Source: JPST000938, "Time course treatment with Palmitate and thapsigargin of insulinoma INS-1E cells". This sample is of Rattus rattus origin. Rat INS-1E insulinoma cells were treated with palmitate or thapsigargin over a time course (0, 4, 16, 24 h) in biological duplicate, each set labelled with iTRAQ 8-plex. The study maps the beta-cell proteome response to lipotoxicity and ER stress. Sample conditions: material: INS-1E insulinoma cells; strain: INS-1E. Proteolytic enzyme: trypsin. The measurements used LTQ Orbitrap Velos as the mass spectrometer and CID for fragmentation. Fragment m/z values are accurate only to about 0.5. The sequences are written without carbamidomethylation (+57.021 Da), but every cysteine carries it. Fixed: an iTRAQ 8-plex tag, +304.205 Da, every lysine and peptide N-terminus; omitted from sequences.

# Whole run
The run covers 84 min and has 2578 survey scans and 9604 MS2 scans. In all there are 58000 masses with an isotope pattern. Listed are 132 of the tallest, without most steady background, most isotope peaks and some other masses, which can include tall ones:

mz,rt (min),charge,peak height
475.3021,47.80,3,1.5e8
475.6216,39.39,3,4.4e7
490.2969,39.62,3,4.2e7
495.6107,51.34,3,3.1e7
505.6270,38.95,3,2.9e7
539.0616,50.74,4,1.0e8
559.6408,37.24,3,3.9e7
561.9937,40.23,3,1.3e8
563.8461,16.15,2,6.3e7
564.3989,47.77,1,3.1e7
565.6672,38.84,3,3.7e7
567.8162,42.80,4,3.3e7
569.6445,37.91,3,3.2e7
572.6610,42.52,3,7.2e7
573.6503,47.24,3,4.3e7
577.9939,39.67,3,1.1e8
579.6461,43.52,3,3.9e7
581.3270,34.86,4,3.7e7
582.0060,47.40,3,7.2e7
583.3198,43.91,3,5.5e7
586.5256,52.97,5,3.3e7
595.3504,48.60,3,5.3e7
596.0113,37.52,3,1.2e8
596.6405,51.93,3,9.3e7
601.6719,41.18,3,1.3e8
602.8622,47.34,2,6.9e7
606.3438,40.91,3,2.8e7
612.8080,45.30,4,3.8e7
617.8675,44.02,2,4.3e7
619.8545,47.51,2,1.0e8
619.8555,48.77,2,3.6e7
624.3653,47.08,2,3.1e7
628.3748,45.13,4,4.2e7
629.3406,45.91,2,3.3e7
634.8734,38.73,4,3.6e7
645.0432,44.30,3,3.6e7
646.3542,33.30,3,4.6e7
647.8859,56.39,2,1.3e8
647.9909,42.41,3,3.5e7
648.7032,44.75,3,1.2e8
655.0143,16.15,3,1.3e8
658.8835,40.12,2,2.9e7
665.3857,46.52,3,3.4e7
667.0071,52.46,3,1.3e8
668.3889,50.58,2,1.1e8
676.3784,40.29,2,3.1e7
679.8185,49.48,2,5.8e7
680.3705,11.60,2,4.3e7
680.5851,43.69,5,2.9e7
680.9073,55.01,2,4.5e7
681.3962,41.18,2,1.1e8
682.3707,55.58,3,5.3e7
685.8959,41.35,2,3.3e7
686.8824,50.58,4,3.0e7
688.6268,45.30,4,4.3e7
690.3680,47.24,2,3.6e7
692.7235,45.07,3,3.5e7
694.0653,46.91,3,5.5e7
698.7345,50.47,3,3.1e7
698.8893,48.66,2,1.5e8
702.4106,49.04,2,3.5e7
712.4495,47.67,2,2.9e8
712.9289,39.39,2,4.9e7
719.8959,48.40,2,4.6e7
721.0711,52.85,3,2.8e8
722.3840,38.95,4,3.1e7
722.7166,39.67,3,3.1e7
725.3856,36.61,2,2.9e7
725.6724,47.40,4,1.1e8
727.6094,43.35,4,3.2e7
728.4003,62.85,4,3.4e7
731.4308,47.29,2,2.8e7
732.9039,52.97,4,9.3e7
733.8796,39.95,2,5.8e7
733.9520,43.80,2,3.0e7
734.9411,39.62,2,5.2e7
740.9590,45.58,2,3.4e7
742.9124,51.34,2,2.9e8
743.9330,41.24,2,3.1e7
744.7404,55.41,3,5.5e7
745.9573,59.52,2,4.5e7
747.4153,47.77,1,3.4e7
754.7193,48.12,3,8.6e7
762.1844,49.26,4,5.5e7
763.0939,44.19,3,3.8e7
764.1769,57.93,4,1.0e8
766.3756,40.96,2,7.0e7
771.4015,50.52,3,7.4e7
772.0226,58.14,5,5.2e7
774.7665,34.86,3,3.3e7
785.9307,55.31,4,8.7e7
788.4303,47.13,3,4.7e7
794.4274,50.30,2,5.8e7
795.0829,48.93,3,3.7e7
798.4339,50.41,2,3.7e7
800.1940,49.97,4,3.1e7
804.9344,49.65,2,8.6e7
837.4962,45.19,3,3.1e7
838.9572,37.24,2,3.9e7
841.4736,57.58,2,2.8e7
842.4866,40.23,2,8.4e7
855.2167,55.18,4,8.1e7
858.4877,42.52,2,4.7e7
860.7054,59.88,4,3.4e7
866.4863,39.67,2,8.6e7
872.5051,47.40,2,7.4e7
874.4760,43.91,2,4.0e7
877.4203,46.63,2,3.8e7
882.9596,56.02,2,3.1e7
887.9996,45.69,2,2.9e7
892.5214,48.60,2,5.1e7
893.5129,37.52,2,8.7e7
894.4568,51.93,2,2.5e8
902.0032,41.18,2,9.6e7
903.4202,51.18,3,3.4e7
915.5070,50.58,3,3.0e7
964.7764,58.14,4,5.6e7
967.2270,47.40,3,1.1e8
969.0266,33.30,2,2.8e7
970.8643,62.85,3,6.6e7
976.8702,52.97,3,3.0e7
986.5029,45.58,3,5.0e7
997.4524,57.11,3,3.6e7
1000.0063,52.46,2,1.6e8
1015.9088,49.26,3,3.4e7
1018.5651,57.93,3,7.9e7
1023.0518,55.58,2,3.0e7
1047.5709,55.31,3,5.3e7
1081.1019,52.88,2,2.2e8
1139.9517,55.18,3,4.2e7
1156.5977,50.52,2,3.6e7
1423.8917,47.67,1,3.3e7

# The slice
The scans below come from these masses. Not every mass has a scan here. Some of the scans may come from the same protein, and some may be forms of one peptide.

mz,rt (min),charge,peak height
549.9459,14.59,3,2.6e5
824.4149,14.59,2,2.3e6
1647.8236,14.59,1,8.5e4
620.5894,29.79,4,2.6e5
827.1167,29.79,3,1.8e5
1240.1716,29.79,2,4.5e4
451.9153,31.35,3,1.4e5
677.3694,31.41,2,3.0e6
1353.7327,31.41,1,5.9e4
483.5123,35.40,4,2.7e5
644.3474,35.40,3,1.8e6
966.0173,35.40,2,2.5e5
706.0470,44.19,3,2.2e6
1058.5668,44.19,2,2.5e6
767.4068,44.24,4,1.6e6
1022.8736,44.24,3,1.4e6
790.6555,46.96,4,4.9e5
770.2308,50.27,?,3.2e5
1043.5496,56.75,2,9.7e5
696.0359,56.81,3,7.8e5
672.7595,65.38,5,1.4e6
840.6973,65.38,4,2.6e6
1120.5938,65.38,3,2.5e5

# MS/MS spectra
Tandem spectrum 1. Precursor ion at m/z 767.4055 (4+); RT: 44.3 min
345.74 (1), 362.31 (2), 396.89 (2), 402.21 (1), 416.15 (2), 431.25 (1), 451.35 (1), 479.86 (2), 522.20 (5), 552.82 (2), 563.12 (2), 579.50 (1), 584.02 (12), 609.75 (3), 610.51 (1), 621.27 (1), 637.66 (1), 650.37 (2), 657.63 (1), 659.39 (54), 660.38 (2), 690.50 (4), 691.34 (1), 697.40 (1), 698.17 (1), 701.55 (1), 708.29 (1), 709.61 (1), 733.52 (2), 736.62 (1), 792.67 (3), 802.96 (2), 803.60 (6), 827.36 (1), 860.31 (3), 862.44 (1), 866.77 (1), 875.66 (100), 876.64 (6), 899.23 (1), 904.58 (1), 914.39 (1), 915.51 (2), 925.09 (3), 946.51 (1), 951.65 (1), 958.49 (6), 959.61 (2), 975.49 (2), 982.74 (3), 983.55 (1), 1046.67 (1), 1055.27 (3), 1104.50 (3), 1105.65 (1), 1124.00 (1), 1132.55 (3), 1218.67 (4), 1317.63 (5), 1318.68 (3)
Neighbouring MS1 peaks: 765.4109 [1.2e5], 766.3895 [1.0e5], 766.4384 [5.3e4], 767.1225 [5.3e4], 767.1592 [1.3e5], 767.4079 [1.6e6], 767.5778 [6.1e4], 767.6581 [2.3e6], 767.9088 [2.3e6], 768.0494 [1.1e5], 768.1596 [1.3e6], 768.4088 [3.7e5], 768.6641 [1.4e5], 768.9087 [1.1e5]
Annotation: 875.66 -> y12++, 659.39 -> b10++, 584.02 -> y12+++, 958.49 -> y8+, 803.60 -> b5+, 522.20 -> b2+, 1317.63 -> b10+, 1218.67 -> b9+, 690.50 -> b4+, 925.09 -> y13++, 1318.68 -> b10+ isotope, 1104.50 -> b8+, 860.31 -> b6+, 1132.55 -> y17++, 1055.27 -> b14++, 959.61 -> y8+ isotope, 691.34 -> b4+ isotope, 1105.65 -> b8+ isotope
Candidates:
1. GCPALGDENVPVYKPQTLDTQR (99%)
Source protein: Choline dehydrogenase, mitochondrial (Chdh, Q6UPE0, Rattus norvegicus)

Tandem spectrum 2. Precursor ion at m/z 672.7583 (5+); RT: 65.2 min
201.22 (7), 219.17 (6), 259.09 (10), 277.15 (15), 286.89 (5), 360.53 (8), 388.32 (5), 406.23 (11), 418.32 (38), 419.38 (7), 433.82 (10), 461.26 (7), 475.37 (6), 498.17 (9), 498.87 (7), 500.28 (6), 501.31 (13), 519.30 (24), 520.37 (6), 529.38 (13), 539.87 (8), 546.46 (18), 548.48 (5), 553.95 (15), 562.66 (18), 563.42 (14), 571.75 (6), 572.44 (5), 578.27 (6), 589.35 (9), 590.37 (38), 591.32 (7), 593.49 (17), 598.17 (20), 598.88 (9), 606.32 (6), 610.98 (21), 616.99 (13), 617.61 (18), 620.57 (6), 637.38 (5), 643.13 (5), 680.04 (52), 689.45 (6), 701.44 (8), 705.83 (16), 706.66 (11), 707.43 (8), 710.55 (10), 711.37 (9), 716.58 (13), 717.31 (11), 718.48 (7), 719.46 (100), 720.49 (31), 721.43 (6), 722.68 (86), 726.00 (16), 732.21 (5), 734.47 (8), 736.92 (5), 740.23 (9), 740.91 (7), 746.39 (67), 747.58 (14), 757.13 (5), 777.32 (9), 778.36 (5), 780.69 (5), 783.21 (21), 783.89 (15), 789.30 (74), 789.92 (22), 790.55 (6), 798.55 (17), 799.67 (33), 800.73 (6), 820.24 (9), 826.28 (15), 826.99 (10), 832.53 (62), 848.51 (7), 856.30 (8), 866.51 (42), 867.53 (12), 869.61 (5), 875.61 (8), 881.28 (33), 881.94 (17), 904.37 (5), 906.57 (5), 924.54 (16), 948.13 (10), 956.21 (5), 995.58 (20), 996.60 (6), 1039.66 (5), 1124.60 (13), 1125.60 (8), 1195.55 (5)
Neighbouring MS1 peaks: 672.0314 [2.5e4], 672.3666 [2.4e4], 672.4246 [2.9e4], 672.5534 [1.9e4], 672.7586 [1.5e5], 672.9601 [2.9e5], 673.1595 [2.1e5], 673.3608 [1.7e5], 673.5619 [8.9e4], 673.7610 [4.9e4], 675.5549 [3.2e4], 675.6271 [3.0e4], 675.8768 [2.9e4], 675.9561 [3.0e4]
Annotation: 719.46 -> b4+, 722.68 -> y15+++, 789.30 -> y17+++, 746.39 -> y16+++, 832.53 -> y4-NH3+ or y18+++, 680.04 -> y14+++, 866.51 -> b5+, 418.32 -> b1+, 590.37 -> b3+, 881.28 -> y19+++, 720.49 -> y3+, 519.30 -> b2+, 995.58 -> b6+, 546.46 -> y6++, 501.31 -> b2-H2O+, 1124.60 -> b7+, 867.53 -> b5+ isotope, 948.13 -> y21+++, 701.44 -> b4-H2O+, 1125.60 -> b7+ isotope, 848.51 -> b5-H2O+, 419.38 -> b1+ isotope, 591.32 -> b3+ isotope, 996.60 -> b6+ isotope, 520.37 -> b2+ isotope, 721.43 -> y3+ isotope, 572.44 -> b3-H2O+, 1195.55 -> b8+
Candidates:
1. LTAEFEEAQSTACRLQEELEKLR (99%)
Source protein: Ribosome-binding protein 1 (Rrbp1, F1M853, Rattus norvegicus)

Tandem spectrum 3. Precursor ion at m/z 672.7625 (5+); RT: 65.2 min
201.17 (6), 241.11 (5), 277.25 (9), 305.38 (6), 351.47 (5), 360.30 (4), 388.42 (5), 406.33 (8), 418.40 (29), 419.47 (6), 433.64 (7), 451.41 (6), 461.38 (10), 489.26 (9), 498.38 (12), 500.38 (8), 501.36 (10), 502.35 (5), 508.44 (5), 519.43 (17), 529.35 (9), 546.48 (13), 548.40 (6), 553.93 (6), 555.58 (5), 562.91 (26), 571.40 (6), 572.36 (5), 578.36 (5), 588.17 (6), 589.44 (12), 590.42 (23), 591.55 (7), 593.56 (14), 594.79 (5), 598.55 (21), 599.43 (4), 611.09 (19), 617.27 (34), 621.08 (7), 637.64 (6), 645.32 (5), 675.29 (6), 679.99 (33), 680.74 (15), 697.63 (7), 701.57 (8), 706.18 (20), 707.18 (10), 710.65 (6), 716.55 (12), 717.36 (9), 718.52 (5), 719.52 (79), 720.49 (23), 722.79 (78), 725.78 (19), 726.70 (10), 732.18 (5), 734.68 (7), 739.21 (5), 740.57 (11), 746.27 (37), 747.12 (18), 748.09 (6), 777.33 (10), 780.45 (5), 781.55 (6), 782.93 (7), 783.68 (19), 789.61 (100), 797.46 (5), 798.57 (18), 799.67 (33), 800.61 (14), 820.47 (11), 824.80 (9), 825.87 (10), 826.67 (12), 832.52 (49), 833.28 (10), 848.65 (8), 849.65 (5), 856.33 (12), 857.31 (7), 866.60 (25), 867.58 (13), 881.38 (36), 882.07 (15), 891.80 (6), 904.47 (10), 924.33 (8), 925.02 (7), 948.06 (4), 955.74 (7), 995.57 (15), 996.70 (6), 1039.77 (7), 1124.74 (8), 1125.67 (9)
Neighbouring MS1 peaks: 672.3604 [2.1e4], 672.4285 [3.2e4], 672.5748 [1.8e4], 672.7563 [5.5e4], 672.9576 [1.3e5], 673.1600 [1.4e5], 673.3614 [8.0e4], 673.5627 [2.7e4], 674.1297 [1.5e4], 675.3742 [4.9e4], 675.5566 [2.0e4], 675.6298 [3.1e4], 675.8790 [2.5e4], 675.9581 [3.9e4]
The same precursor as scan 2 and at about the same time. Shared peaks include scan 2's b5+, b6+, b7+, y6++, y14+++, y15+++, y16+++ and y19+++.
Annotation: 719.52 -> b4+, 722.79 -> y15+++, 832.52 -> y18+++, 746.27 -> y16+++, 881.38 -> y19+++, 617.27 -> y12+++, 679.99 -> y14+++, 418.40 -> b1+, 866.60 -> b5+, 590.42 -> b3+, 611.09 -> y7++ or y12-H2O+++, 519.43 -> b2+, 995.57 -> b6+, 593.56 -> y11+++, 546.48 -> y6++, 867.58 -> b5+ isotope, 501.36 -> b2-H2O+, 701.57 -> b4-H2O+, 848.65 -> b5-H2O+, 1124.74 -> b7+, 925.02 -> y12++, 591.55 -> b3+ isotope, 996.70 -> b6+ isotope, 419.47 -> b1+ isotope
Candidates:
1. LTAEFEEAQSTACRLQEELEKLR (99%)
Source protein: Ribosome-binding protein 1 (Rrbp1, F1M853, Rattus norvegicus)

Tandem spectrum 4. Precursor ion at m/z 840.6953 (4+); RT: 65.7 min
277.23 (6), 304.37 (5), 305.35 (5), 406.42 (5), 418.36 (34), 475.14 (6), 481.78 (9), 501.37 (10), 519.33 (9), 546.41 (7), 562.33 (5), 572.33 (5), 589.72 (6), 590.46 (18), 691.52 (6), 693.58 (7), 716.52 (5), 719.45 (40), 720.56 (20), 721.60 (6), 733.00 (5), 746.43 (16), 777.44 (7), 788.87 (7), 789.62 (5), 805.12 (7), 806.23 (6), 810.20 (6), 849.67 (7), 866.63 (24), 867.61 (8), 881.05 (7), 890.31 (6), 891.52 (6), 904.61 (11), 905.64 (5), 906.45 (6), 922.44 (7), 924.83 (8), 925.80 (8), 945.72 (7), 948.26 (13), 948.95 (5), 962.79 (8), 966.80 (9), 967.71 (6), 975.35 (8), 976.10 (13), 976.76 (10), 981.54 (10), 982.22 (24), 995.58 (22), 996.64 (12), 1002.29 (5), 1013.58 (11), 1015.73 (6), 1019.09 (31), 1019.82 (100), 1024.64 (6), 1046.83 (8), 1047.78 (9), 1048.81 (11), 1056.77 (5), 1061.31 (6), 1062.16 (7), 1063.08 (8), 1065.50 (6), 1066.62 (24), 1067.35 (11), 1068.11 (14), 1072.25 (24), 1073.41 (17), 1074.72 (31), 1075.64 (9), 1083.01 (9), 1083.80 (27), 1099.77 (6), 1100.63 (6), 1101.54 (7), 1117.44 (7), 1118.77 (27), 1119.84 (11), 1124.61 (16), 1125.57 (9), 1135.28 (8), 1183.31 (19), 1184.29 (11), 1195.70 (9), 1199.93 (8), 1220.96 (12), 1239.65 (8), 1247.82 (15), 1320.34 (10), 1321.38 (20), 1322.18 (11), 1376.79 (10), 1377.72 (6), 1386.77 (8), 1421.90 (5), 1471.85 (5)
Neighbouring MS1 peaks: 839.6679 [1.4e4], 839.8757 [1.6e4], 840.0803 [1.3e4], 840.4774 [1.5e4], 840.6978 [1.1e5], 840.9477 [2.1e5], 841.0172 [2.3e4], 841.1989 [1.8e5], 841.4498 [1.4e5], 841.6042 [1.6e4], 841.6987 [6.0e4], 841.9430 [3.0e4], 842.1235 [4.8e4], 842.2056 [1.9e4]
The same neutral mass as scan 2, at another charge and at about the same time. Shared peaks include that scan's b4+, b5+, b6+, b7+, b8+, y3+, y6++ and y16+++.
Annotation: 719.45 -> b4+, 418.36 -> b1+, 1074.72 -> y6-NH3+ or y15-NH3++, 1019.09 -> y14++, 1118.77 -> y16++, 866.63 -> b5+, 995.58 -> b6+, 720.56 -> y3+, 1321.38 -> y19++, 1183.31 -> y17++, 590.46 -> b3+, 1124.61 -> b7+, 746.43 -> y16+++, 1247.82 -> y18++, 996.64 -> b6+ isotope, 501.37 -> b2-H2O+, 1376.79 -> y20-H2O++, 1083.01 -> y15++, 1125.57 -> b7+ isotope, 519.33 -> b2+, 1195.70 -> b8+, 1199.93 -> b18++, 1135.28 -> b17++, 867.61 -> b5+ isotope, 962.79 -> y5+, 945.72 -> y5-NH3+, 849.67 -> y4+, 546.41 -> y6++, 721.60 -> y3+ isotope, 691.52 -> a4+, 572.33 -> b3-H2O+, 1471.85 -> y22++
Candidates:
1. LTAEFEEAQSTACRLQEELEKLR (99%)
Source protein: Ribosome-binding protein 1 (Rrbp1, F1M853, Rattus norvegicus)

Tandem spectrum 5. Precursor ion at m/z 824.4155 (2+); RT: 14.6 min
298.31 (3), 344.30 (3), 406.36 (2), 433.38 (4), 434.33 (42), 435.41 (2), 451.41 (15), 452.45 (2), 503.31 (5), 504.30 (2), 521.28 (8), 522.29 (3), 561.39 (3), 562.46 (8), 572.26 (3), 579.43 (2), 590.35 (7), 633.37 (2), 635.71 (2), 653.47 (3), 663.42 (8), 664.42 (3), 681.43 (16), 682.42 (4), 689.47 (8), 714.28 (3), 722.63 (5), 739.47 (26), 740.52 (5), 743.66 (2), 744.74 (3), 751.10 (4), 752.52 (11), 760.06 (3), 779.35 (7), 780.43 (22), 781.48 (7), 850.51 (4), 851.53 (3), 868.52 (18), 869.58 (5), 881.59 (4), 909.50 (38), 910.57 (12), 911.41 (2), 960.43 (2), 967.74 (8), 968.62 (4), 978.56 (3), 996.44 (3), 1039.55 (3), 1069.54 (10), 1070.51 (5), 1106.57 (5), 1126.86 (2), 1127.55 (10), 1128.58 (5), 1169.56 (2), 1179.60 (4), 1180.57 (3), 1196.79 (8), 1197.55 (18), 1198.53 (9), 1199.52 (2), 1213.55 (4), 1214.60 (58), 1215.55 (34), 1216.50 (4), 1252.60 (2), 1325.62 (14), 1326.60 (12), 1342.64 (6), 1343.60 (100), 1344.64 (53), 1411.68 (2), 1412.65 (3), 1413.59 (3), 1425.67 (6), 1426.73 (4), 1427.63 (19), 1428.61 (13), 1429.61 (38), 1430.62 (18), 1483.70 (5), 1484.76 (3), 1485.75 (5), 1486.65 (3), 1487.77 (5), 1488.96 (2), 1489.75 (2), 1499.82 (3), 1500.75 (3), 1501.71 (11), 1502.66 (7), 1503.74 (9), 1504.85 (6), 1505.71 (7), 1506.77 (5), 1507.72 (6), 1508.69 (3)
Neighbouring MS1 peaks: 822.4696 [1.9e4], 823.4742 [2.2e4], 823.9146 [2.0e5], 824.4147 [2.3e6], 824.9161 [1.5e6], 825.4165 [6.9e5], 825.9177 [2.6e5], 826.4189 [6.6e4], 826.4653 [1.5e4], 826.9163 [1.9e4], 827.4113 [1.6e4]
Annotation: 1214.60 -> y7+, 434.33 -> b1+, 909.50 -> b5+, 1215.55 -> y7+ isotope, 739.47 -> y3+, 780.43 -> b4+, 868.52 -> y4+, 1197.55 -> b7+, 681.43 -> b3+, 451.41 -> y1+, 910.57 -> b5+ isotope, 752.52 -> a4+, 1127.55 -> y6+, 1069.54 -> b6+, 1198.53 -> b7+ isotope, 562.46 -> y2-NH3+, 521.28 -> b2+, 967.74 -> y5+, 663.42 -> b3-H2O+, 781.48 -> b4+ isotope, 1128.58 -> y6+ isotope, 740.52 -> y3+ isotope, 869.58 -> y4+ isotope, 503.31 -> b2-H2O+, 1070.51 -> b6+ isotope, 682.42 -> b3+ isotope, 850.51 -> y4-H2O+, 1179.60 -> b7-H2O+, 968.62 -> y5+ isotope, 433.38 -> y1-H2O+, 522.29 -> b2+ isotope, 561.39 -> y2-H2O+, 653.47 -> a3+, 664.42 -> b3-H2O+ isotope, 1169.56 -> a7+, 435.41 -> b1+ isotope, 406.36 -> a1+, 452.45 -> y1+ isotope, 579.43 -> y2+
Candidates:
1. ESCVECQK (99%)
Source protein: LIM domain and actin-binding protein 1 (Lima1, F1LR10, Rattus norvegicus)

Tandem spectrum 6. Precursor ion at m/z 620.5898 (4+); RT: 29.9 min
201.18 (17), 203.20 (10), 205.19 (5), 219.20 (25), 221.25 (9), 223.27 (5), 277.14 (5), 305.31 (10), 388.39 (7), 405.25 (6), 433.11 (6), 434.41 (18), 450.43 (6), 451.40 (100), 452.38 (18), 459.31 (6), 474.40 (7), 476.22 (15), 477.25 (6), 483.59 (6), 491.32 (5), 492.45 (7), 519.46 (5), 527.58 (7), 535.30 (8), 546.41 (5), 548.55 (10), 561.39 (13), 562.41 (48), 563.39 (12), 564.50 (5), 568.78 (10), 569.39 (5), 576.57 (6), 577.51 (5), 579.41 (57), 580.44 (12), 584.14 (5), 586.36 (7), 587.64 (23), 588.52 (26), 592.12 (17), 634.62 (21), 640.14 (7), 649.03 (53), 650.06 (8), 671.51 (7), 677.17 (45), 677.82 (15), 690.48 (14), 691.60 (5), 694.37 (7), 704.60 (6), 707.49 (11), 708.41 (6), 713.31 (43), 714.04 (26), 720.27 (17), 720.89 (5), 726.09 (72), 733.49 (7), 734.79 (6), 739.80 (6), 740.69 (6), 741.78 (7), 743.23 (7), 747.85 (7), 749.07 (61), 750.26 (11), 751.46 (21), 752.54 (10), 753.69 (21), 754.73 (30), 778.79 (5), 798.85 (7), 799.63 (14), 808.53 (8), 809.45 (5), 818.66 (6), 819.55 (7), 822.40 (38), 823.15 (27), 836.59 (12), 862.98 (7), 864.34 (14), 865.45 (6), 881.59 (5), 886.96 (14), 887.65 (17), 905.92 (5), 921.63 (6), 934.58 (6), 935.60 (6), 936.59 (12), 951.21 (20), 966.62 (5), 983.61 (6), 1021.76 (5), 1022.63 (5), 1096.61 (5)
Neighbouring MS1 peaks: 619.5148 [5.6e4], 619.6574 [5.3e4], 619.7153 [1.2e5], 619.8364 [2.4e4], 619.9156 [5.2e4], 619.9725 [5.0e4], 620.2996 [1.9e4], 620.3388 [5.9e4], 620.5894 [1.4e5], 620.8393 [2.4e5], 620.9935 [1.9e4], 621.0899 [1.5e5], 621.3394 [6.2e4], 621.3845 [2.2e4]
Annotation: 451.40 -> y1+, 749.07 -> b8++, 579.41 -> y2+, 649.03 -> b6++, 562.41 -> y2-NH3+, 713.31 -> b7++, 822.40 -> b9++, 751.46 -> b4+, 951.21 -> b11++, 452.38 -> y1+ isotope, 434.41 -> b1+, 886.96 -> b10++, 864.34 -> b5+, 690.48 -> y3-NH3+, 799.63 -> y8-H2O++, 561.39 -> y2-H2O+, 563.39 -> y2-NH3+ isotope, 580.44 -> y2+ isotope, 836.59 -> y4+, 707.49 -> y3+, 752.54 -> b4+ isotope, 535.30 -> b2+, 808.53 -> y8++, 983.61 -> y5+, 865.45 -> b5+ isotope, 708.41 -> y3+ isotope, 691.60 -> y3-NH3+ isotope
Candidates:
1. ETSELKEAM[Oxidation]EQQK (99%)
Source protein: Ribosome-binding protein 1 (Rrbp1, F1M853, Rattus norvegicus)

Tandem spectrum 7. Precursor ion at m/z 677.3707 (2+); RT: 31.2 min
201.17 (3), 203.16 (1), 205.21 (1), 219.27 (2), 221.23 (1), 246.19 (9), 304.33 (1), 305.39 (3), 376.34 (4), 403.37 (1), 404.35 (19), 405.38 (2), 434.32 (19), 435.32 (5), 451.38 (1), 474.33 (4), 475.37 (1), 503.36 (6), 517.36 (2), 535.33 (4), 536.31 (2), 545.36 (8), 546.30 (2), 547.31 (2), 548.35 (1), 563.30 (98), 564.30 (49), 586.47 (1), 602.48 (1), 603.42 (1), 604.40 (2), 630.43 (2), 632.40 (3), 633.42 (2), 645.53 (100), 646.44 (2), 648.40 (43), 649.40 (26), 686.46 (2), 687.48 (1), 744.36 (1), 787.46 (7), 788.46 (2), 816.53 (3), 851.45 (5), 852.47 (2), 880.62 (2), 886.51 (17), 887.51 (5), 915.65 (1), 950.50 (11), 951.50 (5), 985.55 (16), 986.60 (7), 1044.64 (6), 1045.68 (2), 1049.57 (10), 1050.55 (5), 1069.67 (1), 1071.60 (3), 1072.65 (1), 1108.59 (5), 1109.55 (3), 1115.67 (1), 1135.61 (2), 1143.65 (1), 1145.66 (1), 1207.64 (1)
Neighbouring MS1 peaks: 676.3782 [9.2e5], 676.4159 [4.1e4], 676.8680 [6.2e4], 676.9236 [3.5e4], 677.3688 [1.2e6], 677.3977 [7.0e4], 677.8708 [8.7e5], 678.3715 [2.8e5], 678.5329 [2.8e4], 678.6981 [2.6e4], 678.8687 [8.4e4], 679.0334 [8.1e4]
Annotation: 404.35 -> b1+, 950.50 -> y8+, 246.19 -> y2+, 503.36 -> b2+, 1108.59 -> b7+, 951.50 -> y8+ isotope, 851.45 -> y7+, 376.34 -> a1+, 474.33 -> y4+, 1109.55 -> b7+ isotope, 604.40 -> b3+, 405.38 -> b1+ isotope
Candidates:
1. VVTM[Oxidation]EVEAR (90%)
Source protein: Copine-1 (Cpne1, D4A1R8, Rattus norvegicus)

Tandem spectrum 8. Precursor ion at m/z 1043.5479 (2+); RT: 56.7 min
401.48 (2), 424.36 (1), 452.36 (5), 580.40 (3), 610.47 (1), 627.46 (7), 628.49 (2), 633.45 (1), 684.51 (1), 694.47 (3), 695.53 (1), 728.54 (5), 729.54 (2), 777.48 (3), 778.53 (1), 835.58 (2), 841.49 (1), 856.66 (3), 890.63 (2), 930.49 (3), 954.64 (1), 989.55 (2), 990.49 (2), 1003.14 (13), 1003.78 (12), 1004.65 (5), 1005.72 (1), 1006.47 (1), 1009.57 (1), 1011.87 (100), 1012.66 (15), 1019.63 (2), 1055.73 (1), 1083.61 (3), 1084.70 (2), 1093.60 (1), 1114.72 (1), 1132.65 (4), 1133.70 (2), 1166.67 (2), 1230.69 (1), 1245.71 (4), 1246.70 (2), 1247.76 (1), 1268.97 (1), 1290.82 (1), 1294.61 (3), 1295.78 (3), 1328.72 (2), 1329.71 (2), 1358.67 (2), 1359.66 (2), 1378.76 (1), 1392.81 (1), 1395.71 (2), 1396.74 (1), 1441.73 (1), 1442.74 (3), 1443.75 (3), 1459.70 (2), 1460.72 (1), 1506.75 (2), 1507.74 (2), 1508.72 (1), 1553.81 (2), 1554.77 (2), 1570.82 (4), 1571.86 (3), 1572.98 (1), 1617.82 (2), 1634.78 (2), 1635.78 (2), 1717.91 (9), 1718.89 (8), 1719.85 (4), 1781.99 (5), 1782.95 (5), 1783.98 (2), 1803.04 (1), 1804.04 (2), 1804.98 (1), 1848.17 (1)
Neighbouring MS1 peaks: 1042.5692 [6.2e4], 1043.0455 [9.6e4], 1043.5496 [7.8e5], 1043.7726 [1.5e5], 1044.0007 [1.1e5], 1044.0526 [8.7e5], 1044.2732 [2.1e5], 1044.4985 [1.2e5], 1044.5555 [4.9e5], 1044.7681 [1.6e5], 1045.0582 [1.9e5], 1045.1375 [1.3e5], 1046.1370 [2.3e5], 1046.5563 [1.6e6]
Annotation: 1003.78 -> y8+, 627.46 -> y5+, 1004.65 -> y8+ isotope, 1782.95 -> b12-NH3+ isotope, 1781.99 -> b12-NH3+, 452.36 -> b1+, 728.54 -> y6+, 1132.65 -> y9+, 1245.71 -> y10+, 856.66 -> y7+, 1442.74 -> b9-NH3+, 580.40 -> b2+, 694.47 -> b3+, 1443.75 -> b9-NH3+ isotope, 1083.61 -> b6+, 628.49 -> y5+ isotope, 1246.70 -> y10+ isotope, 1084.70 -> b6+ isotope, 1133.70 -> y9+ isotope, 729.54 -> y6+ isotope, 1230.69 -> b7+, 695.53 -> b3+ isotope
Candidates:
1. FQNM[Oxidation]LEFQTPELLR (99%)
Source protein: 3'-5' RNA helicase YTHDC2 (Ythdc2, A0A8I5ZKH1, Rattus norvegicus)

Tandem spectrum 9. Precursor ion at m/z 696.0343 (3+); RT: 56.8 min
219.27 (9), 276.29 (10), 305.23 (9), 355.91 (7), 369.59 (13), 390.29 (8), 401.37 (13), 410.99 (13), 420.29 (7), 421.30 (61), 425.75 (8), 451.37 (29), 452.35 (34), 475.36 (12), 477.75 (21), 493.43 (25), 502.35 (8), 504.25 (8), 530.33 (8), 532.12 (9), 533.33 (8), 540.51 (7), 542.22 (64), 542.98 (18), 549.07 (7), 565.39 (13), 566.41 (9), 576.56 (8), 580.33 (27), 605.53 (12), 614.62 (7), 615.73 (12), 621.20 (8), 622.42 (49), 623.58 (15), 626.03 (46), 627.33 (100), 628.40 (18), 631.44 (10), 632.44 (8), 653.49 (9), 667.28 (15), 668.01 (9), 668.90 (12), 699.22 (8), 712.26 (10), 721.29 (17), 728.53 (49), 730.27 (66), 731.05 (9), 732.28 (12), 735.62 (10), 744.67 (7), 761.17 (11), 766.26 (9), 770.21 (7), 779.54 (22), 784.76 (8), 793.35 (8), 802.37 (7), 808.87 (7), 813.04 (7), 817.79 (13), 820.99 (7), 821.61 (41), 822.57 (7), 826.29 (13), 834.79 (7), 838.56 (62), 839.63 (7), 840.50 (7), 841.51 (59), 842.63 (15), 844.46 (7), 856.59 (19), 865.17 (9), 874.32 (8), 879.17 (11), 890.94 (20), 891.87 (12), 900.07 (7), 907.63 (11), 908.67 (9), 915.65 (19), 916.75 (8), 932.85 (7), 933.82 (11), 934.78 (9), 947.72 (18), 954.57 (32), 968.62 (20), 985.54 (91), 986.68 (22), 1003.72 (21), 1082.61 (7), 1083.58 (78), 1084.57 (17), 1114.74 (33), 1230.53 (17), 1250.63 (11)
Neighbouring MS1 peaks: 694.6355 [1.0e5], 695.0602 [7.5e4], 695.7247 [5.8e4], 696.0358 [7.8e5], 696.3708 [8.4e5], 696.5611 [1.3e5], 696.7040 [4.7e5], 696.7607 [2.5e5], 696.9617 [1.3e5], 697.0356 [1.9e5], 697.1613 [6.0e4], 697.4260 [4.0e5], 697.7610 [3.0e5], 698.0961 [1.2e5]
Same neutral mass as scan 8, in a different charge state and at about the same time. Shared peaks include scan 8's b1+, b2+, b6+, y5+, y6+, y7+ and y8+.
Annotation: 627.33 -> y5+, 1083.58 -> b6+, 730.27 -> b9++, 421.30 -> b4++, 841.51 -> b4+, 728.53 -> y6+, 452.35 -> b1+, 954.57 -> b5+, 580.33 -> b2+, 1003.72 -> y8+, 856.59 -> y7+, 947.72 -> b13-H2O++, 628.40 -> y5+ isotope, 1084.57 -> b6+ isotope, 842.63 -> b4+ isotope, 401.37 -> y3+, 502.35 -> y8++, 530.33 -> y4+, 900.07 -> b12++
Candidates:
1. FQNM[Oxidation]LEFQTPELLR (99%)
Source protein: 3'-5' RNA helicase YTHDC2 (Ythdc2, A0A8I5ZKH1, Rattus norvegicus)

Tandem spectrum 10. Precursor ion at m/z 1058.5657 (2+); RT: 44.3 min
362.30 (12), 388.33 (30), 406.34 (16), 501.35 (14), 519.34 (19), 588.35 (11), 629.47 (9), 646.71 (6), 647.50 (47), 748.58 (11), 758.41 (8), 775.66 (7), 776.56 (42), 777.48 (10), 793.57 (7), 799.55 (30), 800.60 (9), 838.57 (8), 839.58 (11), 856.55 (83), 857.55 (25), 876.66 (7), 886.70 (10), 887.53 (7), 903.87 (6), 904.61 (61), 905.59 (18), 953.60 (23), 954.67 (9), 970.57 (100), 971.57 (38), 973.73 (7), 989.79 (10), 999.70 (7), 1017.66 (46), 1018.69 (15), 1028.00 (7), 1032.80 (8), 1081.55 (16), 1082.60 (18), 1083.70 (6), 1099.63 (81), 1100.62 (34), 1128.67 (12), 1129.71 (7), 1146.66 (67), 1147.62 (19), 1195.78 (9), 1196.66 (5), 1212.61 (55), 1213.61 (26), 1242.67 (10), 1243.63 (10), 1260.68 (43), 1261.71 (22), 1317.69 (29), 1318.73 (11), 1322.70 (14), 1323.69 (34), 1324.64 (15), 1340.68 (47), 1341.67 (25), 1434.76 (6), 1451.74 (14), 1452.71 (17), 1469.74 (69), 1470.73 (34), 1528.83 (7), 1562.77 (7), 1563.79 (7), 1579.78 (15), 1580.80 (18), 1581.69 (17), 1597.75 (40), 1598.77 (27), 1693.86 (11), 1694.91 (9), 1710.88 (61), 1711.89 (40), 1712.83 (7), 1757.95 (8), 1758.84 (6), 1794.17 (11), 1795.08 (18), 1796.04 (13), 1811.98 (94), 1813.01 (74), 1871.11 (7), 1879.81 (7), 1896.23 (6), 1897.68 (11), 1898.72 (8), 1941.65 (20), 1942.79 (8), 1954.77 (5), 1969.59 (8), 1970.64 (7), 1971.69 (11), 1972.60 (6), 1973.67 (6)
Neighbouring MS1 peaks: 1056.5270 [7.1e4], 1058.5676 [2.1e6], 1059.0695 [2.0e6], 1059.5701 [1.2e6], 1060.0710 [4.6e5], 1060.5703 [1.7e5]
Annotation: 970.57 -> y9+, 856.55 -> y8+, 1099.63 -> y10+, 1469.74 -> y13+, 1146.66 -> b7+, 1710.88 -> y15+, 904.61 -> b5+, 1212.61 -> y11+, 647.50 -> b3+, 1340.68 -> y12+, 1017.66 -> b6+, 1260.68 -> b8+, 776.56 -> b4+, 1711.89 -> y15+ isotope, 1597.75 -> y14+, 971.57 -> y9+ isotope, 1323.69 -> y12-NH3+, 1470.73 -> y13+ isotope, 1100.62 -> y10+ isotope, 799.55 -> y7+ or y14++, 1317.69 -> b9+, 1598.77 -> y14+ isotope, 1213.61 -> y11+ isotope, 857.55 -> y8+ isotope, 1341.67 -> y12+ isotope, 953.60 -> y9-NH3+, 1261.71 -> b8+ isotope, 519.34 -> b2+, 1147.62 -> b7+ isotope, 1580.80 -> y14-NH3+, 1082.60 -> y10-NH3+, 905.59 -> b5+ isotope, 1452.71 -> y13-NH3+, 1581.69 -> y14-NH3+ isotope, 406.34 -> b1+, 1081.55 -> y10-H2O+, 1579.78 -> y14-H2O+, 1324.64 -> y12-NH3+ isotope, 1018.69 -> b6+ isotope, 501.35 -> b2-H2O+, 1322.70 -> y12-H2O+, 1451.74 -> y13-H2O+, 1128.67 -> b7-H2O+, 839.58 -> y8-NH3+, 588.35 -> y5+, 1693.86 -> y15-NH3+, 1318.73 -> b9+ isotope, 748.58 -> a4+, 1242.67 -> b8-H2O+, 777.48 -> b4+ isotope, 1243.63 -> b8-H2O+ isotope, 954.67 -> y9-NH3+ isotope, 1694.91 -> y15-NH3+ isotope, 629.47 -> b3-H2O+, 758.41 -> b4-H2O+, 1757.95 -> b13+, 838.57 -> y8-H2O+, 876.66 -> a5+, 1871.11 -> b14+, 1528.83 -> b11+, 999.70 -> b6-H2O+, 1083.70 -> y10-NH3+ isotope, 1758.84 -> b13+ isotope
Candidates:
1. TLQEQLENGPNTQLAR (99%)
Source protein: Ribosome-binding protein 1 (Rrbp1, F1M853, Rattus norvegicus)

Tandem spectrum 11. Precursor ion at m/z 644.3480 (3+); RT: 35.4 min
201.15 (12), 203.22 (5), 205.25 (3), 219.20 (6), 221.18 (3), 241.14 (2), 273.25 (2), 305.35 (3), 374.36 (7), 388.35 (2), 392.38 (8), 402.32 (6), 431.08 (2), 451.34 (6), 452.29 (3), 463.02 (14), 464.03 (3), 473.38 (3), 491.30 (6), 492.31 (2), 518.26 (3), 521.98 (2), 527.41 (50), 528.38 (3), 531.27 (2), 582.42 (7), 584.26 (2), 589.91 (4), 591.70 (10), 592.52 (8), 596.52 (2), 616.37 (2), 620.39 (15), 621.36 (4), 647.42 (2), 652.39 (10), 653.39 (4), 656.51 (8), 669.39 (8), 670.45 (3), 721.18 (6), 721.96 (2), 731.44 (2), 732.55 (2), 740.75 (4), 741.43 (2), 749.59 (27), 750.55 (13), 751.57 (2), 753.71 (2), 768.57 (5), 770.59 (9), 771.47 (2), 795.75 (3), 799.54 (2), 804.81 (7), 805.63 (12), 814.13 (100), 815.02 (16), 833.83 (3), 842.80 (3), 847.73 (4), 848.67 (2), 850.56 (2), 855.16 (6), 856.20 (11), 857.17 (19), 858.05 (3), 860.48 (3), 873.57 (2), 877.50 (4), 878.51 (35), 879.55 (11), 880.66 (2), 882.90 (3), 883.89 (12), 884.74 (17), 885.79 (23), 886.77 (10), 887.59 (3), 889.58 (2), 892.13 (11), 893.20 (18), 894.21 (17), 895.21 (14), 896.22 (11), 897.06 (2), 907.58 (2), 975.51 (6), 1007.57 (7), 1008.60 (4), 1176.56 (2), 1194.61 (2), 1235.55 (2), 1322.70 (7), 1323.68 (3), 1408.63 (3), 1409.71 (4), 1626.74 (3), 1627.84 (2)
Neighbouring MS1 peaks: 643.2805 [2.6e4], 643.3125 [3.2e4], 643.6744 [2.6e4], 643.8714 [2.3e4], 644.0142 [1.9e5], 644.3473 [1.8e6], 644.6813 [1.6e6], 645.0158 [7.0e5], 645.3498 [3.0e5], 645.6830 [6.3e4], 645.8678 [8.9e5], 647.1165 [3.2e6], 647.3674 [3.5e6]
Annotation: 527.41 -> y5++, 878.51 -> b5+, 749.59 -> b4+, 620.39 -> b3+, 463.02 -> y4++, 750.55 -> b4+ isotope, 879.55 -> b5+ isotope, 652.39 -> y2-NH3+, 591.70 -> y6++, 770.59 -> y9++, 392.38 -> b1+, 669.39 -> y2+, 656.51 -> y7++, 1007.57 -> b6+, 582.42 -> b7++, 491.30 -> b2+, 721.18 -> y8++, 451.34 -> y1+, 768.57 -> y3+, 653.39 -> y2-NH3+ isotope, 621.36 -> b3+ isotope, 1008.60 -> b6+ isotope, 860.48 -> b5-H2O+, 473.38 -> b2-H2O+, 670.45 -> y2+ isotope, 492.31 -> b2+ isotope, 907.58 -> y4-NH3+
Candidates:
1. SVEEEERVW[Dioxidation]K (90%)
Source protein: Ribosome-binding protein 1 (Rrbp1, F1M853, Rattus norvegicus)

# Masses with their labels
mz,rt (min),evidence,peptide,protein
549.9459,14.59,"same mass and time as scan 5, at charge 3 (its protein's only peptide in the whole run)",ESCVECQK,Lima1 (rests on one peptide)
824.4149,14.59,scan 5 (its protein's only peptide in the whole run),ESCVECQK,Lima1 (rests on one peptide)
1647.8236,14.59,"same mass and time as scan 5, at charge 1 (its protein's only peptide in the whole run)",ESCVECQK,Lima1 (rests on one peptide)
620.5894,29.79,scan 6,ETSELKEAM[Oxidation]EQQK,Rrbp1
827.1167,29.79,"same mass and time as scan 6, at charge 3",ETSELKEAM[Oxidation]EQQK,Rrbp1
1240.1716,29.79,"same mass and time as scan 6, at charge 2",ETSELKEAM[Oxidation]EQQK,Rrbp1
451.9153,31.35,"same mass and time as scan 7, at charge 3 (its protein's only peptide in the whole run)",VVTM[Oxidation]EVEAR,Cpne1 (rests on one peptide)
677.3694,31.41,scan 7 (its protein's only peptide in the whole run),VVTM[Oxidation]EVEAR,Cpne1 (rests on one peptide)
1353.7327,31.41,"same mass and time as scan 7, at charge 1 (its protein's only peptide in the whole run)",VVTM[Oxidation]EVEAR,Cpne1 (rests on one peptide)
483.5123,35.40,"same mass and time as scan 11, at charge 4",SVEEEERVW[Dioxidation]K,Rrbp1
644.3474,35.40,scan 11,SVEEEERVW[Dioxidation]K,Rrbp1
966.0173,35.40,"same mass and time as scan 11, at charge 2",SVEEEERVW[Dioxidation]K,Rrbp1
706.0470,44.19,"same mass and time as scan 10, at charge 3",TLQEQLENGPNTQLAR,Rrbp1
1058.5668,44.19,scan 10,TLQEQLENGPNTQLAR,Rrbp1
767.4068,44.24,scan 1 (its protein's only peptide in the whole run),GCPALGDENVPVYKPQTLDTQR,Chdh (rests on one peptide)
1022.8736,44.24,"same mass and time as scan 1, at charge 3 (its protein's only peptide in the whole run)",GCPALGDENVPVYKPQTLDTQR,Chdh (rests on one peptide)
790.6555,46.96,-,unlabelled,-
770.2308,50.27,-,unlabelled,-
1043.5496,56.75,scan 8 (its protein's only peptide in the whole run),FQNM[Oxidation]LEFQTPELLR,Ythdc2 (rests on one peptide)
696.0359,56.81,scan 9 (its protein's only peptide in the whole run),FQNM[Oxidation]LEFQTPELLR,Ythdc2 (rests on one peptide)
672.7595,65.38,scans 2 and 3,LTAEFEEAQSTACRLQEELEKLR,Rrbp1
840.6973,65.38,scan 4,LTAEFEEAQSTACRLQEELEKLR,Rrbp1
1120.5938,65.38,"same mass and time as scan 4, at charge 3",LTAEFEEAQSTACRLQEELEKLR,Rrbp1

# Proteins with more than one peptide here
- Scans 2, 3, 4, 6, 10 and 11: 4 peptides of Ribosome-binding protein 1 (Rrbp1, F1M853, Rattus norvegicus). These scans cover residues 832-847, 1049-1061, 1195-1204 and 1354-1376 of its 1453 residues.